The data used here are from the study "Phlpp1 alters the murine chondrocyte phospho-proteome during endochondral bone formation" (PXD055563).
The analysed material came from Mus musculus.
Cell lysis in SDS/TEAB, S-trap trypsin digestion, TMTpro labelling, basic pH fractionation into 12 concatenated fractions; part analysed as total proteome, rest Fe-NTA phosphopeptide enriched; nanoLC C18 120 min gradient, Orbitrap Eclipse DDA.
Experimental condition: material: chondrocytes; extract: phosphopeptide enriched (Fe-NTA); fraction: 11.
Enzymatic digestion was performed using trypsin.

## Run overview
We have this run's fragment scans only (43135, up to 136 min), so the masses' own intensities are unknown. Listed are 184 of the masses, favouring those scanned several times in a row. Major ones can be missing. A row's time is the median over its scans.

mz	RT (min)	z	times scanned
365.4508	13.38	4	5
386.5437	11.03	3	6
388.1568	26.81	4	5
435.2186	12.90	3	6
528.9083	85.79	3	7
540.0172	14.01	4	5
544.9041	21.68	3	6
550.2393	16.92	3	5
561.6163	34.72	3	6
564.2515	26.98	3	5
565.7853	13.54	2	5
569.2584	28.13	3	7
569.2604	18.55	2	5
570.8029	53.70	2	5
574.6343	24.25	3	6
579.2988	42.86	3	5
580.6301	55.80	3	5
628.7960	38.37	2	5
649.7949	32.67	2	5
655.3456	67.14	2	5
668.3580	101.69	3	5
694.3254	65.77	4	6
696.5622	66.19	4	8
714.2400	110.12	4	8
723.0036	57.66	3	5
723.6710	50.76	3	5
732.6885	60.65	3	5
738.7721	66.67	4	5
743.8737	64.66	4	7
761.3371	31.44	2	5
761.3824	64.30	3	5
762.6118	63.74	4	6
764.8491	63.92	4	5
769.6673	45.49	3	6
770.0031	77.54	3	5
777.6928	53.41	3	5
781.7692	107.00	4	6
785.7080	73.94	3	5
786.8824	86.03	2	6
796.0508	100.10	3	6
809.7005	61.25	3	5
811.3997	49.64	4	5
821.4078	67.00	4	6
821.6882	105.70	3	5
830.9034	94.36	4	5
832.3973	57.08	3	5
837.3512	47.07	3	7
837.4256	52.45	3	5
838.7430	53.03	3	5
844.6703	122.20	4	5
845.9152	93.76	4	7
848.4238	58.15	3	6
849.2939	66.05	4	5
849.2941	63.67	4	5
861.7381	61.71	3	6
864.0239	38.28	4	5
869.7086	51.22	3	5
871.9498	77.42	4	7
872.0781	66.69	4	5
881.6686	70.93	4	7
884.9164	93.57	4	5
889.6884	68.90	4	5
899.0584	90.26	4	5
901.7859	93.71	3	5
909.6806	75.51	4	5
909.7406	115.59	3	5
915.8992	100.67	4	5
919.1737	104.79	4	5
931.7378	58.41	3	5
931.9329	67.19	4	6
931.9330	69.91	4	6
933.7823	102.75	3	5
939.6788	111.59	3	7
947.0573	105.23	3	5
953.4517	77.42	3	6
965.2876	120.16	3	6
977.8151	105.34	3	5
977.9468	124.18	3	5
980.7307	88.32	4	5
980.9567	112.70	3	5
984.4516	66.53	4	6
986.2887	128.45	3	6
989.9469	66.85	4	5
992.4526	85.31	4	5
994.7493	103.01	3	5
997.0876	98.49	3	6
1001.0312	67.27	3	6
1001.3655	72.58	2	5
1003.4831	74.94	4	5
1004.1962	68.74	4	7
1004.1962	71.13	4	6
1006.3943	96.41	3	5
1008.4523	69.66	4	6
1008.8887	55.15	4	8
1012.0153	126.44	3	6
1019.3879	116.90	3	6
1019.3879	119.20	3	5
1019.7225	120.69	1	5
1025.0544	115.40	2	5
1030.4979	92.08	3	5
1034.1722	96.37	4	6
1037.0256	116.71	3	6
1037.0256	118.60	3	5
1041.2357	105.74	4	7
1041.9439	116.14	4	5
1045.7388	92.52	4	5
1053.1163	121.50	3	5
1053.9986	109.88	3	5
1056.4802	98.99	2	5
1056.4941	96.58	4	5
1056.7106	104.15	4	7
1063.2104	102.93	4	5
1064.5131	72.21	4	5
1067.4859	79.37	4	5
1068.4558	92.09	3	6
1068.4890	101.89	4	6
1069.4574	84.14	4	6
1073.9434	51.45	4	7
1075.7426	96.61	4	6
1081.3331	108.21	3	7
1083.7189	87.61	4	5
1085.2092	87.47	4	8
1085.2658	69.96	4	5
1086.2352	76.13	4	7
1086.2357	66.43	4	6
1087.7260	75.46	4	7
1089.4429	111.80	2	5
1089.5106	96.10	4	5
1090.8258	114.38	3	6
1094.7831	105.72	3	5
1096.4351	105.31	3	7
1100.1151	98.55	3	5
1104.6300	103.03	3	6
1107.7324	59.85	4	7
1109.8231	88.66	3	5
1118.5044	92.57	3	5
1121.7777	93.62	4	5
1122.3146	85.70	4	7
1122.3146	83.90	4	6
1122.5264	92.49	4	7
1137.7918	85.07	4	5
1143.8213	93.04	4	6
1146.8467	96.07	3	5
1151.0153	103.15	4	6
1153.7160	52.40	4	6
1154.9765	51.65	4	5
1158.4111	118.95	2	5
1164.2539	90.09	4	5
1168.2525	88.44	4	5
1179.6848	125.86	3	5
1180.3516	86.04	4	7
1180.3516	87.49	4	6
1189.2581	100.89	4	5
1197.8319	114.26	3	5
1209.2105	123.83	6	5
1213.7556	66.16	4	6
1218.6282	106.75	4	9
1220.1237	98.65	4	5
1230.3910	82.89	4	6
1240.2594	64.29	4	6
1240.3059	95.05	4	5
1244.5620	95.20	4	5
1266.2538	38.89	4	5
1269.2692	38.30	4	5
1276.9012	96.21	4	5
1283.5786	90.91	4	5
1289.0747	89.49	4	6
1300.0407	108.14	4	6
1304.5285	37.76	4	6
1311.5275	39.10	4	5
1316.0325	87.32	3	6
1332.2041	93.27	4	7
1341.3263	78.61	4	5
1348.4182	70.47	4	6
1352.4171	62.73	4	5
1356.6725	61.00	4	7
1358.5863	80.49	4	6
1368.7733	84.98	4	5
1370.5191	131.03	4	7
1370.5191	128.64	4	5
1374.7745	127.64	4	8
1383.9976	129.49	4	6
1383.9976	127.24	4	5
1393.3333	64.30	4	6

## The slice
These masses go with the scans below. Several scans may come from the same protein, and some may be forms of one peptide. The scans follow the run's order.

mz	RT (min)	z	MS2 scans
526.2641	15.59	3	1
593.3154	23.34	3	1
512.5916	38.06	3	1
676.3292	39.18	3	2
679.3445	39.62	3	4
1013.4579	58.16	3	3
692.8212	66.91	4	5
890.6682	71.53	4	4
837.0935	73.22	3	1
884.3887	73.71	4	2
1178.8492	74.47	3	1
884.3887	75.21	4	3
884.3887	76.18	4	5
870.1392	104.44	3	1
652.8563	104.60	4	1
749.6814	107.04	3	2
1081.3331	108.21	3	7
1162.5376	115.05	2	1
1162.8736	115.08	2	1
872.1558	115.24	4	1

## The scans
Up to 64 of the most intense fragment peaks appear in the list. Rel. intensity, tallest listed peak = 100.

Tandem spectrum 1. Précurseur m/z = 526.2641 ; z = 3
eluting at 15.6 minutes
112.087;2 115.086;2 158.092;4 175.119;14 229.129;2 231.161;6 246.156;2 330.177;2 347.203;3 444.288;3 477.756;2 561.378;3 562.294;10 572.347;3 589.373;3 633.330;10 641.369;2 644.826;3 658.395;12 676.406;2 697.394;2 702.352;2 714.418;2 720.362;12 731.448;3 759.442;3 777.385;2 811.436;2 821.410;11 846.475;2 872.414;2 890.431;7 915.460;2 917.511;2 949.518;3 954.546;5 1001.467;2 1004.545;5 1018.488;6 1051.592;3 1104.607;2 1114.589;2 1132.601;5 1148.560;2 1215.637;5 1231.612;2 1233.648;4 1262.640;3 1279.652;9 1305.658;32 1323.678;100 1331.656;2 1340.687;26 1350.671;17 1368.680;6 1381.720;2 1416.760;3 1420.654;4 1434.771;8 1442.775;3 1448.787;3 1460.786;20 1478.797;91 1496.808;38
Candidate sequences:
#1 (tmtpro)-RQS(ph)TSASQTAR - likely, 75%
#2 (tmtpro)-RQST(ph)SASQTAR - long shot, 20%
These differ only in where the modification sits.
From: Phospholipid-transporting ATPase VA (Atp10a, O54827)
Ion assignments (best match):
112.087: imm(R-NH3)
158.092: y1-NH3
175.119: y1
229.129: y2-NH3
231.161: b1++
246.156: y2
330.177: y3-NH3
347.203: y3
561.378: a2
562.294: y5
572.347: b2-NH3
589.373: b2
633.330: y6
658.395: b3-H3PO4
702.352: y7-H2O
720.362: y7
759.442: b4-H3PO4
821.410: y8
846.475: b5-H3PO4
890.431: y9-H3PO4
917.511: b6-H3PO4
1004.545: b7-H3PO4
1018.488: y10-H3PO4
1132.601: b8-H3PO4
1233.648: b9-H3PO4

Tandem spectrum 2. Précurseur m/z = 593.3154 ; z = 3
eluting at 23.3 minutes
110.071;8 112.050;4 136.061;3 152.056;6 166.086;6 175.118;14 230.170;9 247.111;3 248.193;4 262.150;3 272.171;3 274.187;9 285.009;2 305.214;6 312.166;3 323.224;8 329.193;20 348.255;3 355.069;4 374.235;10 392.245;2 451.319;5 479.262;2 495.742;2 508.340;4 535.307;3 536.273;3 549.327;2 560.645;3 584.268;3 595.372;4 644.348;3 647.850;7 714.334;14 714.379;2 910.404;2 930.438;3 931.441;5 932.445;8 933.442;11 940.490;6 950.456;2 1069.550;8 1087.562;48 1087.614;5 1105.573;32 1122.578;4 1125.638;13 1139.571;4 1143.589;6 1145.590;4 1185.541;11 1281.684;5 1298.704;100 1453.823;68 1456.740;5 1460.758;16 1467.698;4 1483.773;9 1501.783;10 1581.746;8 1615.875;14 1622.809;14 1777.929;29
Candidate sequences: not identified

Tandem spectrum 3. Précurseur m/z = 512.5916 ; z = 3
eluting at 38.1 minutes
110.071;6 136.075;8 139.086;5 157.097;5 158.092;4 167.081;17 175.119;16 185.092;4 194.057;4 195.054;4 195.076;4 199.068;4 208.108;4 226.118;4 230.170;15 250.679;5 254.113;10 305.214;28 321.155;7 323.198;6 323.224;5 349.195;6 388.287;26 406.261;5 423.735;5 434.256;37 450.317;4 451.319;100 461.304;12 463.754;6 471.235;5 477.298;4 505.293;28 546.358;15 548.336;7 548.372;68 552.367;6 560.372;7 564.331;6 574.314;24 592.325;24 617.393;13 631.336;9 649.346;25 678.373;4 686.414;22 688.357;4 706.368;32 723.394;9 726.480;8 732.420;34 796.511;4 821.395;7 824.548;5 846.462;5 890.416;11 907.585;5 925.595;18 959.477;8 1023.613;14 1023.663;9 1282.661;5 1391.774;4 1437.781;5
Candidate sequences:
#1 (tmtpro)-EASGGDS(ph)PK(tmtpro) - near certain, 99%
From: Forkhead box protein K2 (Foxk2, Q3UCQ1)
Ion assignments:
305.214: cleaved tag
406.261: a1
423.735: y6-H3PO4++
434.256: b1
451.319: y1
477.298: a2
505.293: b2
548.372: y2
564.331: a3
574.314: b3-H2O
592.325: b3
617.393: y3-H3PO4
631.336: b4-H2O
649.346: b4
678.373: a5
688.357: b5-H2O
706.368: b5
732.420: y4-H3PO4
821.395: b6
846.462: y6-H3PO4
890.416: b7-H3PO4

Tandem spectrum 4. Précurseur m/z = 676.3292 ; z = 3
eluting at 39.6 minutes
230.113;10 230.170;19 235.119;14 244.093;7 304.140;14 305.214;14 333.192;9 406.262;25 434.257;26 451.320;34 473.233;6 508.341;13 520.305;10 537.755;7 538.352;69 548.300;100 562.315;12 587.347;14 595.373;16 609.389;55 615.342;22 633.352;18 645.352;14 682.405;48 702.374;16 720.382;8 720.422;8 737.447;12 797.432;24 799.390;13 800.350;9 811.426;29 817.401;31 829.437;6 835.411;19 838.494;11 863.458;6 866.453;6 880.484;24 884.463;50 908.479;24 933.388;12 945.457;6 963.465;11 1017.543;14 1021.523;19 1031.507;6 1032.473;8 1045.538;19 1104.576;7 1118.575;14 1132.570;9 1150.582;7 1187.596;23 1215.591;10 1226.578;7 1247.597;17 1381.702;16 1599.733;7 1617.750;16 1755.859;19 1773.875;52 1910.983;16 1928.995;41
Candidate sequences:
#1 (tmtpro)-ENPPSPHS(ph)N(deam)SSGK(tmtpro) - very likely, 90%
From: Swi5-dependent recombination DNA repair protein 1 homolog (Sfr1, Q8BP27)
Ion assignments:
305.214: cleaved tag
333.192: y4-NH3++
406.262: a1
434.257: b1
451.320: y1
508.341: y2
520.305: a2
548.300: b2
595.373: y3
645.352: b3
682.405: y4
797.432: y5
811.426: b5-H2O
829.437: b5
866.453: y6-H3PO4
908.479: b6-H2O
1045.538: b7-H2O
1132.570: b8-H3PO4
1187.596: y9-H3PO4
1247.597: b9-H3PO4
1381.702: y11-H3PO4

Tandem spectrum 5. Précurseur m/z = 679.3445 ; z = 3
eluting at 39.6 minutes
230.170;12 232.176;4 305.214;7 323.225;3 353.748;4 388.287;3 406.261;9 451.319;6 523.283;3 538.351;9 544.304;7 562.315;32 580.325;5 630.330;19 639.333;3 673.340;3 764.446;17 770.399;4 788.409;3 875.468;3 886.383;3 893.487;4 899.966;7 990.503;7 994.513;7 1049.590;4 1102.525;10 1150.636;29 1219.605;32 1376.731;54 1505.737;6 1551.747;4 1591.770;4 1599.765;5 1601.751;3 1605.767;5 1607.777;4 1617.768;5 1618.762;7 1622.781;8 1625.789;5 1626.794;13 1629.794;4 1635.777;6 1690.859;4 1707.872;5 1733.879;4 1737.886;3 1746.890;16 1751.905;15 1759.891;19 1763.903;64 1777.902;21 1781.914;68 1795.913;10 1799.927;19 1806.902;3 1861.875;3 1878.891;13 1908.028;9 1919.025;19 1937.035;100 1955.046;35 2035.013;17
Candidate sequences:
#1 (tmtpro)-TSS(ph)PETREPESK(tmtpro) - very likely, 85%
#2 (tmtpro)-TS(ph)SPETREPESK(tmtpro) - long shot, 10%
These differ only in where the modification sits.
From: Symplekin (Sympk, Q80X82)
Ion assignments (best match):
305.214: cleaved tag
406.261: b1
451.319: y1
523.283: b7-H3PO4++
538.351: y2
562.315: b3-H3PO4
673.340: prec-H2O+++
764.446: y4
788.409: b5-H3PO4
886.383: b5
893.487: y5
1049.590: y6
1150.636: y7
1376.731: y9

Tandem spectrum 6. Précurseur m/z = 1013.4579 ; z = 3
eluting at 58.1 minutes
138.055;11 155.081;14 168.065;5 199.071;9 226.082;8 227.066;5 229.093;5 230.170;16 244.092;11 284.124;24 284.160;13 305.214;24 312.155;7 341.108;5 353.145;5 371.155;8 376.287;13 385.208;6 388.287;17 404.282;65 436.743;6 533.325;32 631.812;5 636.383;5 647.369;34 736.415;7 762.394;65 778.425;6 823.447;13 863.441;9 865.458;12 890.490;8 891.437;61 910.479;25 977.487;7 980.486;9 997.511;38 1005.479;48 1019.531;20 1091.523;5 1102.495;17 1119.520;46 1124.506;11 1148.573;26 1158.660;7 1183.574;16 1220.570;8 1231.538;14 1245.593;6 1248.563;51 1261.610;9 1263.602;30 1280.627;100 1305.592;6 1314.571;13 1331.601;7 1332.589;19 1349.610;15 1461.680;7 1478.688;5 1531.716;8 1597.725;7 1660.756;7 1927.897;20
Candidate sequences:
#1 (tmtpro)-VENDENNETLS(ph)EPGESSK(tmtpro)EEN - near certain, 99%
From: Swi5-dependent recombination DNA repair protein 1 homolog (Sfr1, Q8BP27)
Ion assignments:
155.081: int. PG
229.093: int. NN
244.092: y2-H2O
284.124: int. EPG
305.214: cleaved tag
371.155: int. PGES
376.287: a1
404.282: b1
533.325: b2
631.812: y9-H2O++
647.369: b3
736.415: int. ESSK(tmtpro)
762.394: b4
778.425: int. SK(tmtpro)EE
823.447: y4
863.441: a5
890.490: int. PGESSK(tmtpro)
891.437: b5
910.479: y5
977.487: a6
980.486: y6-NH3
997.511: y6
1005.479: b6
1091.523: a7
1102.495: b7-NH3
1119.520: b7
1183.574: y8
1220.570: a8
1231.538: b8-NH3
1248.563: b8
1263.602: y9-NH3
1280.627: y9
1331.601: b9-H2O
1332.589: b9-NH3
1349.610: b9
1478.688: y11-H3PO4
1531.716: b11-H3PO4
1660.756: b12-H3PO4

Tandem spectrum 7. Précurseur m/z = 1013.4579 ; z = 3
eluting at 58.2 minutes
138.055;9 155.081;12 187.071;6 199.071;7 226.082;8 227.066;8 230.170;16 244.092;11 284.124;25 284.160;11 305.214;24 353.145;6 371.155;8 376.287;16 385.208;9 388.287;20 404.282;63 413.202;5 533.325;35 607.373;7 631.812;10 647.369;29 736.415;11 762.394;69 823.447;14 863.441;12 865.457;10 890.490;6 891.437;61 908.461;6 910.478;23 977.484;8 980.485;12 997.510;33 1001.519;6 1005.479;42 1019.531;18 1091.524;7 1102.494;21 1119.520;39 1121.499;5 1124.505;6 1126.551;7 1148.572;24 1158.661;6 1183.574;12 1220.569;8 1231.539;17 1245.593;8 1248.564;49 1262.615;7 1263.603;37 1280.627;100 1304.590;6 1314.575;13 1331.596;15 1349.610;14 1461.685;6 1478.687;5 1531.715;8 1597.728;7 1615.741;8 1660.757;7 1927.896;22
Same precursor as scan 6 and at about the same time. The peaks in common include that scan's b7, b8, b9, y4, y5, y6, y8 and y9.
Candidate sequences:
#1 (tmtpro)-VENDENNETLS(ph)EPGESSK(tmtpro)EEN - near certain, 99%
From: Swi5-dependent recombination DNA repair protein 1 homolog (Sfr1, Q8BP27)
Ion assignments:
155.081: int. PG
187.071: int. GE
244.092: y2-H2O
284.124: int. EPG
305.214: cleaved tag
371.155: int. PGES
376.287: a1
404.282: b1
533.325: b2
607.373: int. SSK(tmtpro)
631.812: y9-H2O++
647.369: b3
736.415: int. ESSK(tmtpro)
762.394: b4
823.447: y4
863.441: a5
890.490: int. PGESSK(tmtpro)
891.437: b5
910.478: y5
977.484: a6
980.485: y6-NH3
997.510: y6
1005.479: b6
1091.524: a7
1102.494: b7-NH3
1119.520: b7
1126.551: y7
1183.574: y8
1220.569: a8
1231.539: b8-NH3
1248.564: b8
1262.615: y9-H2O
1263.603: y9-NH3
1280.627: y9
1331.596: b9-H2O
1349.610: b9
1478.687: y11-H3PO4
1531.715: b11-H3PO4
1660.757: b12-H3PO4

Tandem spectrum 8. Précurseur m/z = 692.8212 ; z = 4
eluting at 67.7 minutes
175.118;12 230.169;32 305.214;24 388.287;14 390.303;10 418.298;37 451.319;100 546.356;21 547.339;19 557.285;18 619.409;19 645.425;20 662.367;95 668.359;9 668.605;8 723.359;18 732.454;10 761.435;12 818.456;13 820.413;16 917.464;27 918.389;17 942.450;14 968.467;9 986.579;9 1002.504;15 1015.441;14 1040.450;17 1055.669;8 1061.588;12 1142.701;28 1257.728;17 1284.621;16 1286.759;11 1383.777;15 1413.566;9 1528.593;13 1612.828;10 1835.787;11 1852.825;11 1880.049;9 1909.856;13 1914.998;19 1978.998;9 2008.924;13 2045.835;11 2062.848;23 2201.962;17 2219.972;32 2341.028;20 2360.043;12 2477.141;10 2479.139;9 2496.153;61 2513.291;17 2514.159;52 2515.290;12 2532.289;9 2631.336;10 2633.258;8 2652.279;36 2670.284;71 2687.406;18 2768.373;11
Candidate sequences: no reliable match

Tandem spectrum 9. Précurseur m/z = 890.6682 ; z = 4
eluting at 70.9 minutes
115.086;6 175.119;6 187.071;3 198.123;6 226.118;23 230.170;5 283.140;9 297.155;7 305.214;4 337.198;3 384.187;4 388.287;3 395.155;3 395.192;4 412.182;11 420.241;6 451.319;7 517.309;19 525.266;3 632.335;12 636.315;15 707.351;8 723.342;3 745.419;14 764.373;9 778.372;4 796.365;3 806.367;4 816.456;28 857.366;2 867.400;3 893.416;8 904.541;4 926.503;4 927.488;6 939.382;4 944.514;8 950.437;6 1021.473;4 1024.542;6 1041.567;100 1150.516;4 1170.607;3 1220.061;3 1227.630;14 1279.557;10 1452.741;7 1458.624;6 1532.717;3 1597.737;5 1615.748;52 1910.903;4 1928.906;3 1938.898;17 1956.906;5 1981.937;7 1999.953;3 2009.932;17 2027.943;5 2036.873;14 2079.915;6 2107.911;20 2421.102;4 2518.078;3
Candidate sequences:
#1 (tmtpro)-DTDAGEGAEEPRT(ph)PPEAPQGEPQALDTLQR - near certain, 99%
From: Nuclear factor NF-kappa-B p100 subunit (Nfkb2, Q9WTK5)
Ion assignments:
175.119: y1
187.071: int. DA
198.123: int. PQ-CO
226.118: int. PQ
283.140: int. PQG
297.155: int. APQ
305.214: cleaved tag
395.192: int. PPEA
412.182: int. PQGE
420.241: b1
517.309: y4
525.266: int. PQALD
632.335: y5
636.315: b3
707.351: b4
745.419: y6
764.373: b5
816.456: y7
857.366: b13++
893.416: b6
926.503: y8-H2O
927.488: y8-NH3
944.514: y8
950.437: b7
1021.473: b8
1024.542: y9-NH3
1041.567: y9
1150.516: b9
1170.607: y10
1227.630: y11
1279.557: b10
1452.741: y13
1532.717: b12
1615.748: b13-H3PO4
1938.898: b16-H3PO4
2009.932: b17-H3PO4
2027.943: y18
2036.873: b16
2079.915: a17
2107.911: b17
2421.102: b21-H3PO4

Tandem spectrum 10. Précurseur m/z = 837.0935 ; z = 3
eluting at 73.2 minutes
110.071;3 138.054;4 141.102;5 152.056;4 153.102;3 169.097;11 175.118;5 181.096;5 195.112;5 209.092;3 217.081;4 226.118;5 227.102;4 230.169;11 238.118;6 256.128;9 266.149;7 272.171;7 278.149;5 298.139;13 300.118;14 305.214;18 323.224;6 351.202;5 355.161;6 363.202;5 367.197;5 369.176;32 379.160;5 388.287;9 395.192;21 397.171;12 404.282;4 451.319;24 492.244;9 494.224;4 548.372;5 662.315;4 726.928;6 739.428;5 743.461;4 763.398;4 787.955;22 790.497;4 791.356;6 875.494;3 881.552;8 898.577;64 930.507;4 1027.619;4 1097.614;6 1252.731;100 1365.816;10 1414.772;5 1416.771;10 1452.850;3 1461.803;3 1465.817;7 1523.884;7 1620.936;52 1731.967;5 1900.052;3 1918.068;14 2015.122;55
Candidate sequences: no reliable match

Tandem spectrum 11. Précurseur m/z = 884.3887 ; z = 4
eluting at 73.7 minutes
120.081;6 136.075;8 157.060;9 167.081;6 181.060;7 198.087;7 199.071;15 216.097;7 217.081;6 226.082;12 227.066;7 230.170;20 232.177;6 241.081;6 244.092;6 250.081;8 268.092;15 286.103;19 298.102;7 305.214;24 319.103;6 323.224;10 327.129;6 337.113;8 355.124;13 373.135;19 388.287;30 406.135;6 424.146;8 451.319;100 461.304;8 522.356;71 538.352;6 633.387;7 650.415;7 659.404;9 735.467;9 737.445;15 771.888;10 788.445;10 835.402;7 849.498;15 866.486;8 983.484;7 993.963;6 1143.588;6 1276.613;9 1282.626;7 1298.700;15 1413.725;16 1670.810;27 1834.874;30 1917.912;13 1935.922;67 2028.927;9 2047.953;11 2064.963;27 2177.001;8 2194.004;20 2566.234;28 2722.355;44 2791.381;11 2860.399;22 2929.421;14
Candidate sequences:
#1 (ac)-SSS(ph)SSSS(ph)PK(tmtpro)EETYEEDREFESQAK(tmtpro) - long shot, 35%
#2 (ac)-SSSS(ph)SSS(ph)PK(tmtpro)EETYEEDREFESQAK(tmtpro) - long shot, 5%
#3 (ac)-SSS(ph)SSS(ph)SPK(tmtpro)EETYEEDREFESQAK(tmtpro) - long shot, 5%
#4 (ac)-SSSSSS(ph)S(ph)PK(tmtpro)EETYEEDREFESQAK(tmtpro) - long shot, 5%
#5 none of these - toss-up, 50%
These differ only in where the modification sits.
From: Heterogeneous nuclear ribonucleoprotein L-like (Hnrnpll, Q921F4), if the peptide is right
Ion assignments (best match):
120.081: imm(F)
136.075: imm(Y)
198.087: int. SQ-H2O
199.071: b2-H2O
216.097: int. SQ
217.081: b2
286.103: b3-H3PO4
305.214: cleaved tag
373.135: b4-H3PO4
451.319: y1
522.356: y2
633.387: y3-NH3
650.415: y3
659.404: int. PK(tmtpro)E
737.445: y4
771.888: y10++
788.445: int. PK(tmtpro)EE
866.486: y5
1298.700: y8
1413.725: y9
1834.874: y12
1917.912: y13-H2O
1935.922: y13
2047.953: y14-NH3
2064.963: y14
2194.004: y15

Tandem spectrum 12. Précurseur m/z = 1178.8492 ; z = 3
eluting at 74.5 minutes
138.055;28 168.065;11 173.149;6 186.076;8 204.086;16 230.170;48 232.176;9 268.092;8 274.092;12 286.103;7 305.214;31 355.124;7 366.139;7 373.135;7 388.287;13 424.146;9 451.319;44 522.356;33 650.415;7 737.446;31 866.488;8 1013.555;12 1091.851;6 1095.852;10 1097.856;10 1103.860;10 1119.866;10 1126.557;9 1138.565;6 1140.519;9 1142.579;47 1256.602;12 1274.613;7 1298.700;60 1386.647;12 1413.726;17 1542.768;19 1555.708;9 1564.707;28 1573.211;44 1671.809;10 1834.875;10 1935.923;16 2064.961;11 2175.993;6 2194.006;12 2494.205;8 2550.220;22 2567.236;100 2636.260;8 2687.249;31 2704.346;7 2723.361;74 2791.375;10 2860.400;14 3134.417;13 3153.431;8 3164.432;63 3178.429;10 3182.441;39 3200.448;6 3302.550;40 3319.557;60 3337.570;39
Candidate sequences:
#1 (ac)-S(ph)SSSSSS(ph)PK(tmtpro)EETYEEDREFESQAK(tmtpro) - long shot, 30%
#2 (ac)-SS(ph)SSSSS(ph)PK(tmtpro)EETYEEDREFESQAK(tmtpro) - long shot, 10%
#3 (ac)-SSS(ph)SSSS(ph)PK(tmtpro)EETYEEDREFESQAK(tmtpro) - long shot, 10%
#4 (ac)-SSSS(ph)SSS(ph)PK(tmtpro)EETYEEDREFESQAK(tmtpro) - long shot, 10%
#5 none of these - toss-up, 40%
These differ only in where the modification sits.
From: Heterogeneous nuclear ribonucleoprotein L-like (Hnrnpll, Q921F4), if the peptide is right
Ion assignments (best match):
286.103: b3-H3PO4
305.214: cleaved tag
373.135: b4-H3PO4
451.319: y1
522.356: y2
650.415: y3
737.446: y4
866.488: y5
1013.555: y6
1298.700: y8
1413.726: y9
1542.768: y10
1671.809: y11
1834.875: y12
1935.923: y13
2064.961: y14
2175.993: y15-H2O
2194.006: y15
2723.361: y17
3134.417: y21-NH3

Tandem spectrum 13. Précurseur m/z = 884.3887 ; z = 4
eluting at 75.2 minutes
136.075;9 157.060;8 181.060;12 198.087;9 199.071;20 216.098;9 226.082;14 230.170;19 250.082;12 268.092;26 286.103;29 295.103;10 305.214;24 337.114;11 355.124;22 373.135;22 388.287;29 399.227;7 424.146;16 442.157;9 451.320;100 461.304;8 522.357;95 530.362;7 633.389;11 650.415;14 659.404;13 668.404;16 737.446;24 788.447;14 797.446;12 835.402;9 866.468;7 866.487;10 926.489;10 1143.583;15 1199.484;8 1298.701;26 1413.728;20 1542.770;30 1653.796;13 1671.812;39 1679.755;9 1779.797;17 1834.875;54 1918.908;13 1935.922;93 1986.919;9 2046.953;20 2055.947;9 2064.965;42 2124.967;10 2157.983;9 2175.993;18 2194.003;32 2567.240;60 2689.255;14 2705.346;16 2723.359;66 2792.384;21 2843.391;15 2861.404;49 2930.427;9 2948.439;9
Candidate sequences:
#1 (ac)-S(ph)SSSSSS(ph)PK(tmtpro)EETYEEDREFESQAK(tmtpro) - long shot, 30%
#2 (ac)-SS(ph)SSSSS(ph)PK(tmtpro)EETYEEDREFESQAK(tmtpro) - long shot, 20%
#3 (ac)-SSS(ph)SSSS(ph)PK(tmtpro)EETYEEDREFESQAK(tmtpro) - long shot, 10%
#4 (ac)-S(ph)SSSSS(ph)SPK(tmtpro)EETYEEDREFESQAK(tmtpro) - long shot, 5%
#5 none of these - long shot, 35%
These differ only in where the modification sits.
From: Heterogeneous nuclear ribonucleoprotein L-like (Hnrnpll, Q921F4), if the peptide is right
Ion assignments (best match):
136.075: imm(Y)
198.087: int. SQ-H2O
199.071: b2-H3PO4
216.098: int. SQ
286.103: b3-H3PO4
305.214: cleaved tag
373.135: b4-H3PO4
451.320: y1
522.357: y2
530.362: int. PK(tmtpro)
633.389: y3-NH3
650.415: y3
659.404: int. PK(tmtpro)E
737.446: y4
788.447: int. PK(tmtpro)EE
866.487: y5
1298.701: y8
1413.728: y9
1542.770: y10
1653.796: y11-H2O
1671.812: y11
1834.875: y12
1918.908: y13-NH3
1935.922: y13
2046.953: y14-H2O
2064.965: y14
2175.993: y15-H2O
2194.003: y15
2705.346: y17-H2O
2723.359: y17
2792.384: y18-H3PO4

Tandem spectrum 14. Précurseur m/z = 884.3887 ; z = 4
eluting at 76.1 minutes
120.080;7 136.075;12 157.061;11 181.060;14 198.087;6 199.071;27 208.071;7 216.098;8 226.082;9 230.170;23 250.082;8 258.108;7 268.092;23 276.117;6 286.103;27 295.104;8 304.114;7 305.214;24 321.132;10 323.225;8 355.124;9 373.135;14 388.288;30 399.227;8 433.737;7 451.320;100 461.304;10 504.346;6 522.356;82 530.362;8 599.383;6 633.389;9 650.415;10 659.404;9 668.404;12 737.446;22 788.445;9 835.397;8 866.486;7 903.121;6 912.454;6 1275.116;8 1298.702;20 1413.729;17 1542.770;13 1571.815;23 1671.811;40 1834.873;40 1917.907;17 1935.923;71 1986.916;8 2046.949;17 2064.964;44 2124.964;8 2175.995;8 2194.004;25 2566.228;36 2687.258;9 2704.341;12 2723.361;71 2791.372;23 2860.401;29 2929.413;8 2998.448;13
Candidate sequences:
#1 (ac)-SSSSSSS(ph)PK(tmtpro)EET(ph)YEEDREFESQAK(tmtpro) - long shot, 20%
#2 (ac)-SSSS(ph)SSS(ph)PK(tmtpro)EETYEEDREFESQAK(tmtpro) - long shot, 10%
#3 (ac)-SSSSSS(ph)S(ph)PK(tmtpro)EETYEEDREFESQAK(tmtpro) - long shot, 10%
#4 (ac)-S(ph)SSSSSS(ph)PK(tmtpro)EETYEEDREFESQAK(tmtpro) - long shot, 10%
#5 none of these - toss-up, 50%
These differ only in where the modification sits.
From: Heterogeneous nuclear ribonucleoprotein L-like (Hnrnpll, Q921F4), if the peptide is right
Ion assignments (best match):
120.080: imm(F)
136.075: imm(Y)
198.087: int. SQ-H2O
199.071: b2-H2O
216.098: int. SQ
276.117: a3
286.103: b3-H2O
304.114: b3
305.214: cleaved tag
373.135: b4-H2O
451.320: y1
504.346: y2-H2O
522.356: y2
530.362: int. PK(tmtpro)
633.389: y3-NH3
650.415: y3
659.404: int. PK(tmtpro)E
737.446: y4
788.445: int. PK(tmtpro)EE
866.486: y5
1298.702: y8
1413.729: y9
1542.770: y10
1671.811: y11
1834.873: y12
1917.907: y13-H3PO4
2046.949: y14-H3PO4
2175.995: y15-H3PO4

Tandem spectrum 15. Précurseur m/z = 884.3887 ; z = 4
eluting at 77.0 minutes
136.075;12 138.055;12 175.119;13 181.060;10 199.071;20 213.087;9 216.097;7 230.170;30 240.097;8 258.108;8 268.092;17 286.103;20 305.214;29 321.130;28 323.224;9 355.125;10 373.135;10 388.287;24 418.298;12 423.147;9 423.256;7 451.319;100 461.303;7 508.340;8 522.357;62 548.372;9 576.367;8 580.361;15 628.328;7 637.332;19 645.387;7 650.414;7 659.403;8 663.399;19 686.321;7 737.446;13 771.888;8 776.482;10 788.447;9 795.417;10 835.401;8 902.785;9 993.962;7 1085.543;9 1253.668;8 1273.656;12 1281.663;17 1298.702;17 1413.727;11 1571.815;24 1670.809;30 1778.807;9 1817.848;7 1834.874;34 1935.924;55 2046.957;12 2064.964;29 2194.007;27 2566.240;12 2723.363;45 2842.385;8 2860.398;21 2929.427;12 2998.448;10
Candidate sequences:
#1 (ac)-S(ph)SSSSSS(ph)PK(tmtpro)EETYEEDREFESQAK(tmtpro) - long shot, 25%
#2 (ac)-SS(ph)SSSSS(ph)PK(tmtpro)EETYEEDREFESQAK(tmtpro) - long shot, 20%
#3 (ac)-SSS(ph)SSSS(ph)PK(tmtpro)EETYEEDREFESQAK(tmtpro) - long shot, 10%
#4 (ac)-S(ph)SSSSS(ph)SPK(tmtpro)EETYEEDREFESQAK(tmtpro) - long shot, 5%
#5 none of these - toss-up, 40%
These differ only in where the modification sits.
From: Heterogeneous nuclear ribonucleoprotein L-like (Hnrnpll, Q921F4), if the peptide is right
Ion assignments (best match):
136.075: imm(Y)
199.071: b2-H3PO4
216.097: int. SQ
286.103: b3-H3PO4
305.214: cleaved tag
373.135: b4-H3PO4
451.319: y1
522.357: y2
650.414: y3
659.403: int. PK(tmtpro)E
737.446: y4
771.888: y10++
788.447: int. PK(tmtpro)EE
1281.663: y8-NH3
1298.702: y8
1413.727: y9
1817.848: y12-NH3
1834.874: y12
1935.924: y13
2046.957: y14-H2O
2064.964: y14
2194.007: y15
2723.363: y17

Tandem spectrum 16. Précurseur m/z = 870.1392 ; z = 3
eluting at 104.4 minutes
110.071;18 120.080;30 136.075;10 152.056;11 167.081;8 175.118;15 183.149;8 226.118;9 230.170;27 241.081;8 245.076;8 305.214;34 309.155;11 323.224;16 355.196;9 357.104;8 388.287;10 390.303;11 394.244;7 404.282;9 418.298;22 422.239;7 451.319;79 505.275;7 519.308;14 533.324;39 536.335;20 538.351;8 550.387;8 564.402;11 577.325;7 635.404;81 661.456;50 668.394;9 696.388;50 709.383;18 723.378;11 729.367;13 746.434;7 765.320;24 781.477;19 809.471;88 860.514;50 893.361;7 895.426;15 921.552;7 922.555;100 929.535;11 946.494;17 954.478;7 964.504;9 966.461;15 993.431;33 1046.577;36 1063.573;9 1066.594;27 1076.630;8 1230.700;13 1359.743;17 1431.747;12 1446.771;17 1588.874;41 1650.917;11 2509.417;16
Candidate sequences:
#1 (tmtpro)-IDYLLPGPGLTHS(ph)PQPSK(tmtpro) - near certain, 98%
From: Disks large homolog 5 (Dlg5, E9Q9R9)
Ion assignments:
110.071: imm(H)
136.075: imm(Y)
226.118: int. PQ
305.214: cleaved tag
309.155: int. PGPG
390.303: a1
418.298: b1
422.239: int. PGPGL
451.319: y1
533.324: b2
538.351: y2
635.404: y3
668.394: a3
696.388: b3
746.434: y4-NH3
781.477: a4
809.471: b4
860.514: y5
922.555: b5
929.535: y6-H3PO4
1066.594: y7-H3PO4
1076.630: b7
1230.700: b9
1588.874: y13-H3PO4
1650.917: b13-H3PO4

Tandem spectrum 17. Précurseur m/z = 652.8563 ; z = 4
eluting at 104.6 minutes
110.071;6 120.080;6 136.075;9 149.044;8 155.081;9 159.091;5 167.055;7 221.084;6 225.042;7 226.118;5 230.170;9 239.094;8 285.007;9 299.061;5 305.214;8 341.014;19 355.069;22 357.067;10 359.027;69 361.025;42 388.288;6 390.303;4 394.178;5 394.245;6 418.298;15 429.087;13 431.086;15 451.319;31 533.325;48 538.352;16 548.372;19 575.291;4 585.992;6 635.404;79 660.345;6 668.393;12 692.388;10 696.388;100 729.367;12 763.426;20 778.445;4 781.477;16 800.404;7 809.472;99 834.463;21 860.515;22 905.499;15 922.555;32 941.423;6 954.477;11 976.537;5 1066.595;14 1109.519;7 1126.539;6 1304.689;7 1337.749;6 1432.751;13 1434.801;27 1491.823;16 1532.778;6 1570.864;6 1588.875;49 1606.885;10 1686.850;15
Same neutral mass as scan 16, in a different charge state and at about the same time. Recurring here: scan 16's b2, b3, b4, b5, y1, y2, y3 and y5.
Candidate sequences:
#1 (tmtpro)-IDYLLPGPGLTHS(ph)PQPSK(tmtpro) - very likely, 95%
From: Disks large homolog 5 (Dlg5, E9Q9R9)
Ion assignments:
110.071: imm(H)
136.075: imm(Y)
155.081: int. PG
226.118: int. PQ
305.214: cleaved tag
390.303: a1
418.298: b1
451.319: y1
533.325: b2
538.352: y2
635.404: y3
668.393: a3
696.388: b3
781.477: a4
809.472: b4
860.515: y5
922.555: b5
1066.595: y7-H3PO4
1337.749: y10-H3PO4
1434.801: y11-H3PO4
1491.823: y12-H3PO4
1532.778: y11
1588.875: y13-H3PO4
1686.850: y13

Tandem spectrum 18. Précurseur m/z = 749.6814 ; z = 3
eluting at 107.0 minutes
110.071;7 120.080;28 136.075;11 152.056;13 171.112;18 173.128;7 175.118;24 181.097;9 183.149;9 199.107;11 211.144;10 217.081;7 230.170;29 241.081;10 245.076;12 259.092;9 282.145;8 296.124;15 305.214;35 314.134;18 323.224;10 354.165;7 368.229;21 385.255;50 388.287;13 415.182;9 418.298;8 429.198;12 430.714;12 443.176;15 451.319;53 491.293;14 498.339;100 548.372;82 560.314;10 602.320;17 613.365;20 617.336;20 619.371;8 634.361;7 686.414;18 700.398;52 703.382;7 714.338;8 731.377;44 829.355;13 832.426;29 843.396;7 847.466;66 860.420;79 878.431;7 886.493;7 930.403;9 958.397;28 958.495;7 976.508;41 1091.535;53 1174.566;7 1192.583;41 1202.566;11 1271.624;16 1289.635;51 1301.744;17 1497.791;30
Candidate sequences:
#1 (tmtpro)-WS(ph)GNEPTDEFSDLPLR - near certain, 99%
From: DISP complex protein LRCH3 (Lrch3, Q8BVU0)
Ion assignments:
120.080: imm(F)
171.112: int. PT-CO
175.118: y1
181.097: int. PT-H2O
183.149: int. LP-CO
199.107: int. PT
211.144: int. LP
217.081: int. TD
245.076: int. DE
296.124: int. PTD-H2O
305.214: cleaved tag
314.134: int. PTD
368.229: y3-NH3
385.255: y3
443.176: int. EPTD
491.293: b1
498.339: y4
560.314: b2-H3PO4
613.365: y5
617.336: b3-H3PO4
700.398: y6
731.377: b4-H3PO4
829.355: b4
847.466: y7
860.420: b5-H3PO4
930.403: a5
958.397: b5
958.495: y8-H2O
976.508: y8
1091.535: y9
1174.566: y10-H2O
1192.583: y10
1271.624: y11-H2O
1289.635: y11

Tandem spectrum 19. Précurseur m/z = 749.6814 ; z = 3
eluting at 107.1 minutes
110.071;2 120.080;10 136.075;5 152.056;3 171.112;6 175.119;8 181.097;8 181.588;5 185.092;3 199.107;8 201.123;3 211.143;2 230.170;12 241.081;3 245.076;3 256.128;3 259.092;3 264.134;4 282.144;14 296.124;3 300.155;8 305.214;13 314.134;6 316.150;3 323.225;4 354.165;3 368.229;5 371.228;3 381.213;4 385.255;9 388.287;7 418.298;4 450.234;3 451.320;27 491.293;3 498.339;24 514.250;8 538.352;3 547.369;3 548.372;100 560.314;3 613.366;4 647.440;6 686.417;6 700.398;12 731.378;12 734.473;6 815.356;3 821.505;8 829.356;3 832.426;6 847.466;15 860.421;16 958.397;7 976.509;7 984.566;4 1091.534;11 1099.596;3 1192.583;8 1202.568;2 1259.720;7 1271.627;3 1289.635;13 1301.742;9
The same precursor as scan 18 and at about the same time. Shared peaks include scan 18's y4, y5, y6, y7, y8, y9, y10 and y11.
Candidate sequences:
#1 (tmtpro)-WS(ph)GNEPTDEFSDLPLR - near certain, 99%
From: DISP complex protein LRCH3 (Lrch3, Q8BVU0)
Ion assignments:
120.080: imm(F)
175.119: y1
296.124: int. PTD-H2O
305.214: cleaved tag
314.134: int. PTD
316.150: int. SDL
368.229: y3-NH3
385.255: y3
491.293: b1
498.339: y4
560.314: b2-H3PO4
613.366: y5
700.398: y6
731.378: b4-H3PO4
829.356: b4
847.466: y7
860.421: b5-H3PO4
958.397: b5
976.509: y8
1091.534: y9
1192.583: y10
1271.627: y11-H2O
1289.635: y11

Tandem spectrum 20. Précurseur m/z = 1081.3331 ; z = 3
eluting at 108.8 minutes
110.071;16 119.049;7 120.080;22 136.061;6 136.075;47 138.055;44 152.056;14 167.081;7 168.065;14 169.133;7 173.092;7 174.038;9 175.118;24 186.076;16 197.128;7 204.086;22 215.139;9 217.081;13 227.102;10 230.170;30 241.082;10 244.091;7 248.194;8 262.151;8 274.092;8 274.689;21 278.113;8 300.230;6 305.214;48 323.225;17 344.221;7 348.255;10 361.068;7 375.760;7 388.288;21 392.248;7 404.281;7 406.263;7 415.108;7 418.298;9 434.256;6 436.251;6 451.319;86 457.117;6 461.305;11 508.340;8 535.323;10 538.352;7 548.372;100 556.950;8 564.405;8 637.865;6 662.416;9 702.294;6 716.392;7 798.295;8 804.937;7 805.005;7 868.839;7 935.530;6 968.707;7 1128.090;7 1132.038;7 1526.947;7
Candidate sequences: unassigned

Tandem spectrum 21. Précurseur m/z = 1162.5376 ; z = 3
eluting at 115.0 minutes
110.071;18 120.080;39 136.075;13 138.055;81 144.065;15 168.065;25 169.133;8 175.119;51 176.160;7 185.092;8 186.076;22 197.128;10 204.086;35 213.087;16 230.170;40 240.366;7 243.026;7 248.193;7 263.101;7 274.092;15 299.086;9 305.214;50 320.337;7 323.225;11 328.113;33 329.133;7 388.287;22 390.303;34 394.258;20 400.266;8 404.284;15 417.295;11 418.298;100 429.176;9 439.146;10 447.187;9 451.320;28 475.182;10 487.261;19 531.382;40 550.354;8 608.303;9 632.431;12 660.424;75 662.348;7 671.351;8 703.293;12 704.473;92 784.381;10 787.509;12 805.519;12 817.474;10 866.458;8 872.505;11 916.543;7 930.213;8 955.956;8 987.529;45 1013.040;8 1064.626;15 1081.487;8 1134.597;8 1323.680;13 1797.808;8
Candidate sequences:
#1 (tmtpro)-IIEPDDFLDDLDDEDYEEDT(ph)PK(tmtpro)R - near certain, 99%
From: Zinc finger protein ubi-d4 (Dpf2, Q61103)
Ion assignments:
120.080: imm(F)
136.075: imm(Y)
175.119: y1
185.092: int. PD-CO
213.087: int. PD
263.101: int. DF
305.214: cleaved tag
328.113: int. PDD
390.303: a1
394.258: y4-H3PO4++
418.298: b1
475.182: int. PDDF
531.382: b2
632.431: a3
660.424: b3
662.348: y8-H3PO4++
703.293: int. PDDFLD
704.473: y3
784.381: y10-H3PO4++
787.509: y4-H3PO4
872.505: b5
955.956: y13-H3PO4++
987.529: b6
1134.597: b7
1323.680: y8-H3PO4
1797.808: y12-H3PO4

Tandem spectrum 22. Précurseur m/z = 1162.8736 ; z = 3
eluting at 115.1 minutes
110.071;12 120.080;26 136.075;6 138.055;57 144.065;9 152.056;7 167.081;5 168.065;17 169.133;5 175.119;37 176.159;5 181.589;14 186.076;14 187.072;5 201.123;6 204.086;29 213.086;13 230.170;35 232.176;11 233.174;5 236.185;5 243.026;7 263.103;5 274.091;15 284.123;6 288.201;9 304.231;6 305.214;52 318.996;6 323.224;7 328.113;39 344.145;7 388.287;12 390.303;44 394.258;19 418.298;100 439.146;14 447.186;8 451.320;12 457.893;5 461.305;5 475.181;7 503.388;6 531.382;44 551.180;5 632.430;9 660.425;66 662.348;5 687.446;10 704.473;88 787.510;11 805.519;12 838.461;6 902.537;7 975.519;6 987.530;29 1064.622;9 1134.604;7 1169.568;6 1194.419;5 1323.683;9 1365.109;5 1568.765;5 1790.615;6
Candidate sequences:
#1 (tmtpro)-IIEPDDFLDDLDDEDYEEDT(ph)PK(tmtpro)R with an M+1 precursor - very likely, 90%
From: Zinc finger protein ubi-d4 (Dpf2, Q61103)
Ion assignments:
120.080: imm(F)
136.075: imm(Y)
175.119: y1
213.086: int. PD
263.103: int. DF
305.214: cleaved tag
328.113: int. PDD
344.145: int. LDD
390.303: a1
394.258: y4-H3PO4++
418.298: b1
475.181: int. PDDF
503.388: a2
531.382: b2
632.430: a3
660.425: b3
662.348: y8-H3PO4++
687.446: y3-NH3
704.473: y3
787.510: y4-H3PO4
902.537: y5-H3PO4
987.530: b6
1134.604: b7
1323.683: y8-H3PO4

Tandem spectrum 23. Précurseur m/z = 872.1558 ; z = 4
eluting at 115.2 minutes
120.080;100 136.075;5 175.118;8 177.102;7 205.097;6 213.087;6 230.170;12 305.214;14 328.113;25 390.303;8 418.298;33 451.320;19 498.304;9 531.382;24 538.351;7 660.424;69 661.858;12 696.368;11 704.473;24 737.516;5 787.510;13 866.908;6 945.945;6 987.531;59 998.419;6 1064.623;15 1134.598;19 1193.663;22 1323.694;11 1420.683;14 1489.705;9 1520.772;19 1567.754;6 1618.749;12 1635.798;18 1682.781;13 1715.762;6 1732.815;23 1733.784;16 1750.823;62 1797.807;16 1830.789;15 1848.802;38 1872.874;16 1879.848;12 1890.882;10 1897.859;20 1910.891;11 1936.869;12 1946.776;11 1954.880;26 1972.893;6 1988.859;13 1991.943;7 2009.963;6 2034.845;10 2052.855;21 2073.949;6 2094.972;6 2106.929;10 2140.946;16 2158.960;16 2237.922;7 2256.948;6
The same neutral mass as scan 21, at another charge and at about the same time. Recurring here: that scan's b1, b2, b3, b6, b7, y1 and y3.
Candidate sequences:
#1 (tmtpro)-IIEPDDFLDDLDDEDYEEDT(ph)PK(tmtpro)R - near certain, 99%
From: Zinc finger protein ubi-d4 (Dpf2, Q61103)
Ion assignments:
120.080: imm(F)
136.075: imm(Y)
175.118: y1
213.087: int. PD
305.214: cleaved tag
328.113: int. PDD
390.303: a1
418.298: b1
531.382: b2
660.424: b3
704.473: y3
787.510: y4-H3PO4
987.531: b6
1134.598: b7
1323.694: y8-H3PO4
1567.754: y10-H3PO4
1682.781: y11-H3PO4
1797.807: y12-H3PO4
1910.891: y13-H3PO4
2140.946: y15-H3PO4

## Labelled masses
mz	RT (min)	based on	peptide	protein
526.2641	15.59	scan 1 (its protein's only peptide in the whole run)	(tmtpro)-RQS(ph)TSASQTAR (site uncertain)	Atp10a (rests on one peptide)
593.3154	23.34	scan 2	no label	-
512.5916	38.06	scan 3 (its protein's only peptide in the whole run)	(tmtpro)-EASGGDS(ph)PK(tmtpro)	Foxk2 (rests on one peptide)
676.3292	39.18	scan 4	(tmtpro)-ENPPSPHS(ph)N(deam)SSGK(tmtpro)	Sfr1
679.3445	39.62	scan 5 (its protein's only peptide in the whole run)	(tmtpro)-TSS(ph)PETREPESK(tmtpro) (site uncertain)	Sympk (rests on one peptide)
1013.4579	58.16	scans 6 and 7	(tmtpro)-VENDENNETLS(ph)EPGESSK(tmtpro)EEN	Sfr1
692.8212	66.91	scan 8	no label	-
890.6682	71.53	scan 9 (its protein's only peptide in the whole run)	(tmtpro)-DTDAGEGAEEPRT(ph)PPEAPQGEPQALDTLQR	Nfkb2 (rests on one peptide)
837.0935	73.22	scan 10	no label	-
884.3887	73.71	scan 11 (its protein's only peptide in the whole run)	(ac)-SSS(ph)SSSS(ph)PK(tmtpro)EETYEEDREFESQAK(tmtpro) (only a guess)	Hnrnpll, if the peptide is right (rests on one peptide)
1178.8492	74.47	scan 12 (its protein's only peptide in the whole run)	(ac)-S(ph)SSSSSS(ph)PK(tmtpro)EETYEEDREFESQAK(tmtpro) (only a guess)	Hnrnpll, if the peptide is right (rests on one peptide)
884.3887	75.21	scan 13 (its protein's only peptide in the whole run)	(ac)-S(ph)SSSSSS(ph)PK(tmtpro)EETYEEDREFESQAK(tmtpro) (only a guess)	Hnrnpll, if the peptide is right (rests on one peptide)
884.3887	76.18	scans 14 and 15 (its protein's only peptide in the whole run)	(ac)-S(ph)SSSSSS(ph)PK(tmtpro)EETYEEDREFESQAK(tmtpro) (only a guess)	Hnrnpll, if the peptide is right (rests on one peptide)
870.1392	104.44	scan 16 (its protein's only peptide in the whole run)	(tmtpro)-IDYLLPGPGLTHS(ph)PQPSK(tmtpro)	Dlg5 (rests on one peptide)
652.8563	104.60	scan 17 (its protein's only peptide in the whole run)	(tmtpro)-IDYLLPGPGLTHS(ph)PQPSK(tmtpro)	Dlg5 (rests on one peptide)
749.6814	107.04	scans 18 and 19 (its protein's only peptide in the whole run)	(tmtpro)-WS(ph)GNEPTDEFSDLPLR	Lrch3 (rests on one peptide)
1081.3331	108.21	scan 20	no label	-
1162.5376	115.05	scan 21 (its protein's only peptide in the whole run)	(tmtpro)-IIEPDDFLDDLDDEDYEEDT(ph)PK(tmtpro)R	Dpf2 (rests on one peptide)
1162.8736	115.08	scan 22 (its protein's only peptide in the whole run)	(tmtpro)-IIEPDDFLDDLDDEDYEEDT(ph)PK(tmtpro)R with an M+1 precursor	Dpf2 (rests on one peptide)
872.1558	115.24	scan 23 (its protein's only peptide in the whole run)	(tmtpro)-IIEPDDFLDDLDDEDYEEDT(ph)PK(tmtpro)R	Dpf2 (rests on one peptide)

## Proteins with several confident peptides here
- Scans 4, 6 and 7: 2 peptides of Swi5-dependent recombination DNA repair protein 1 homolog (Sfr1, Q8BP27). These scans cover residues 111-123 and 153-173 of its 319 residues.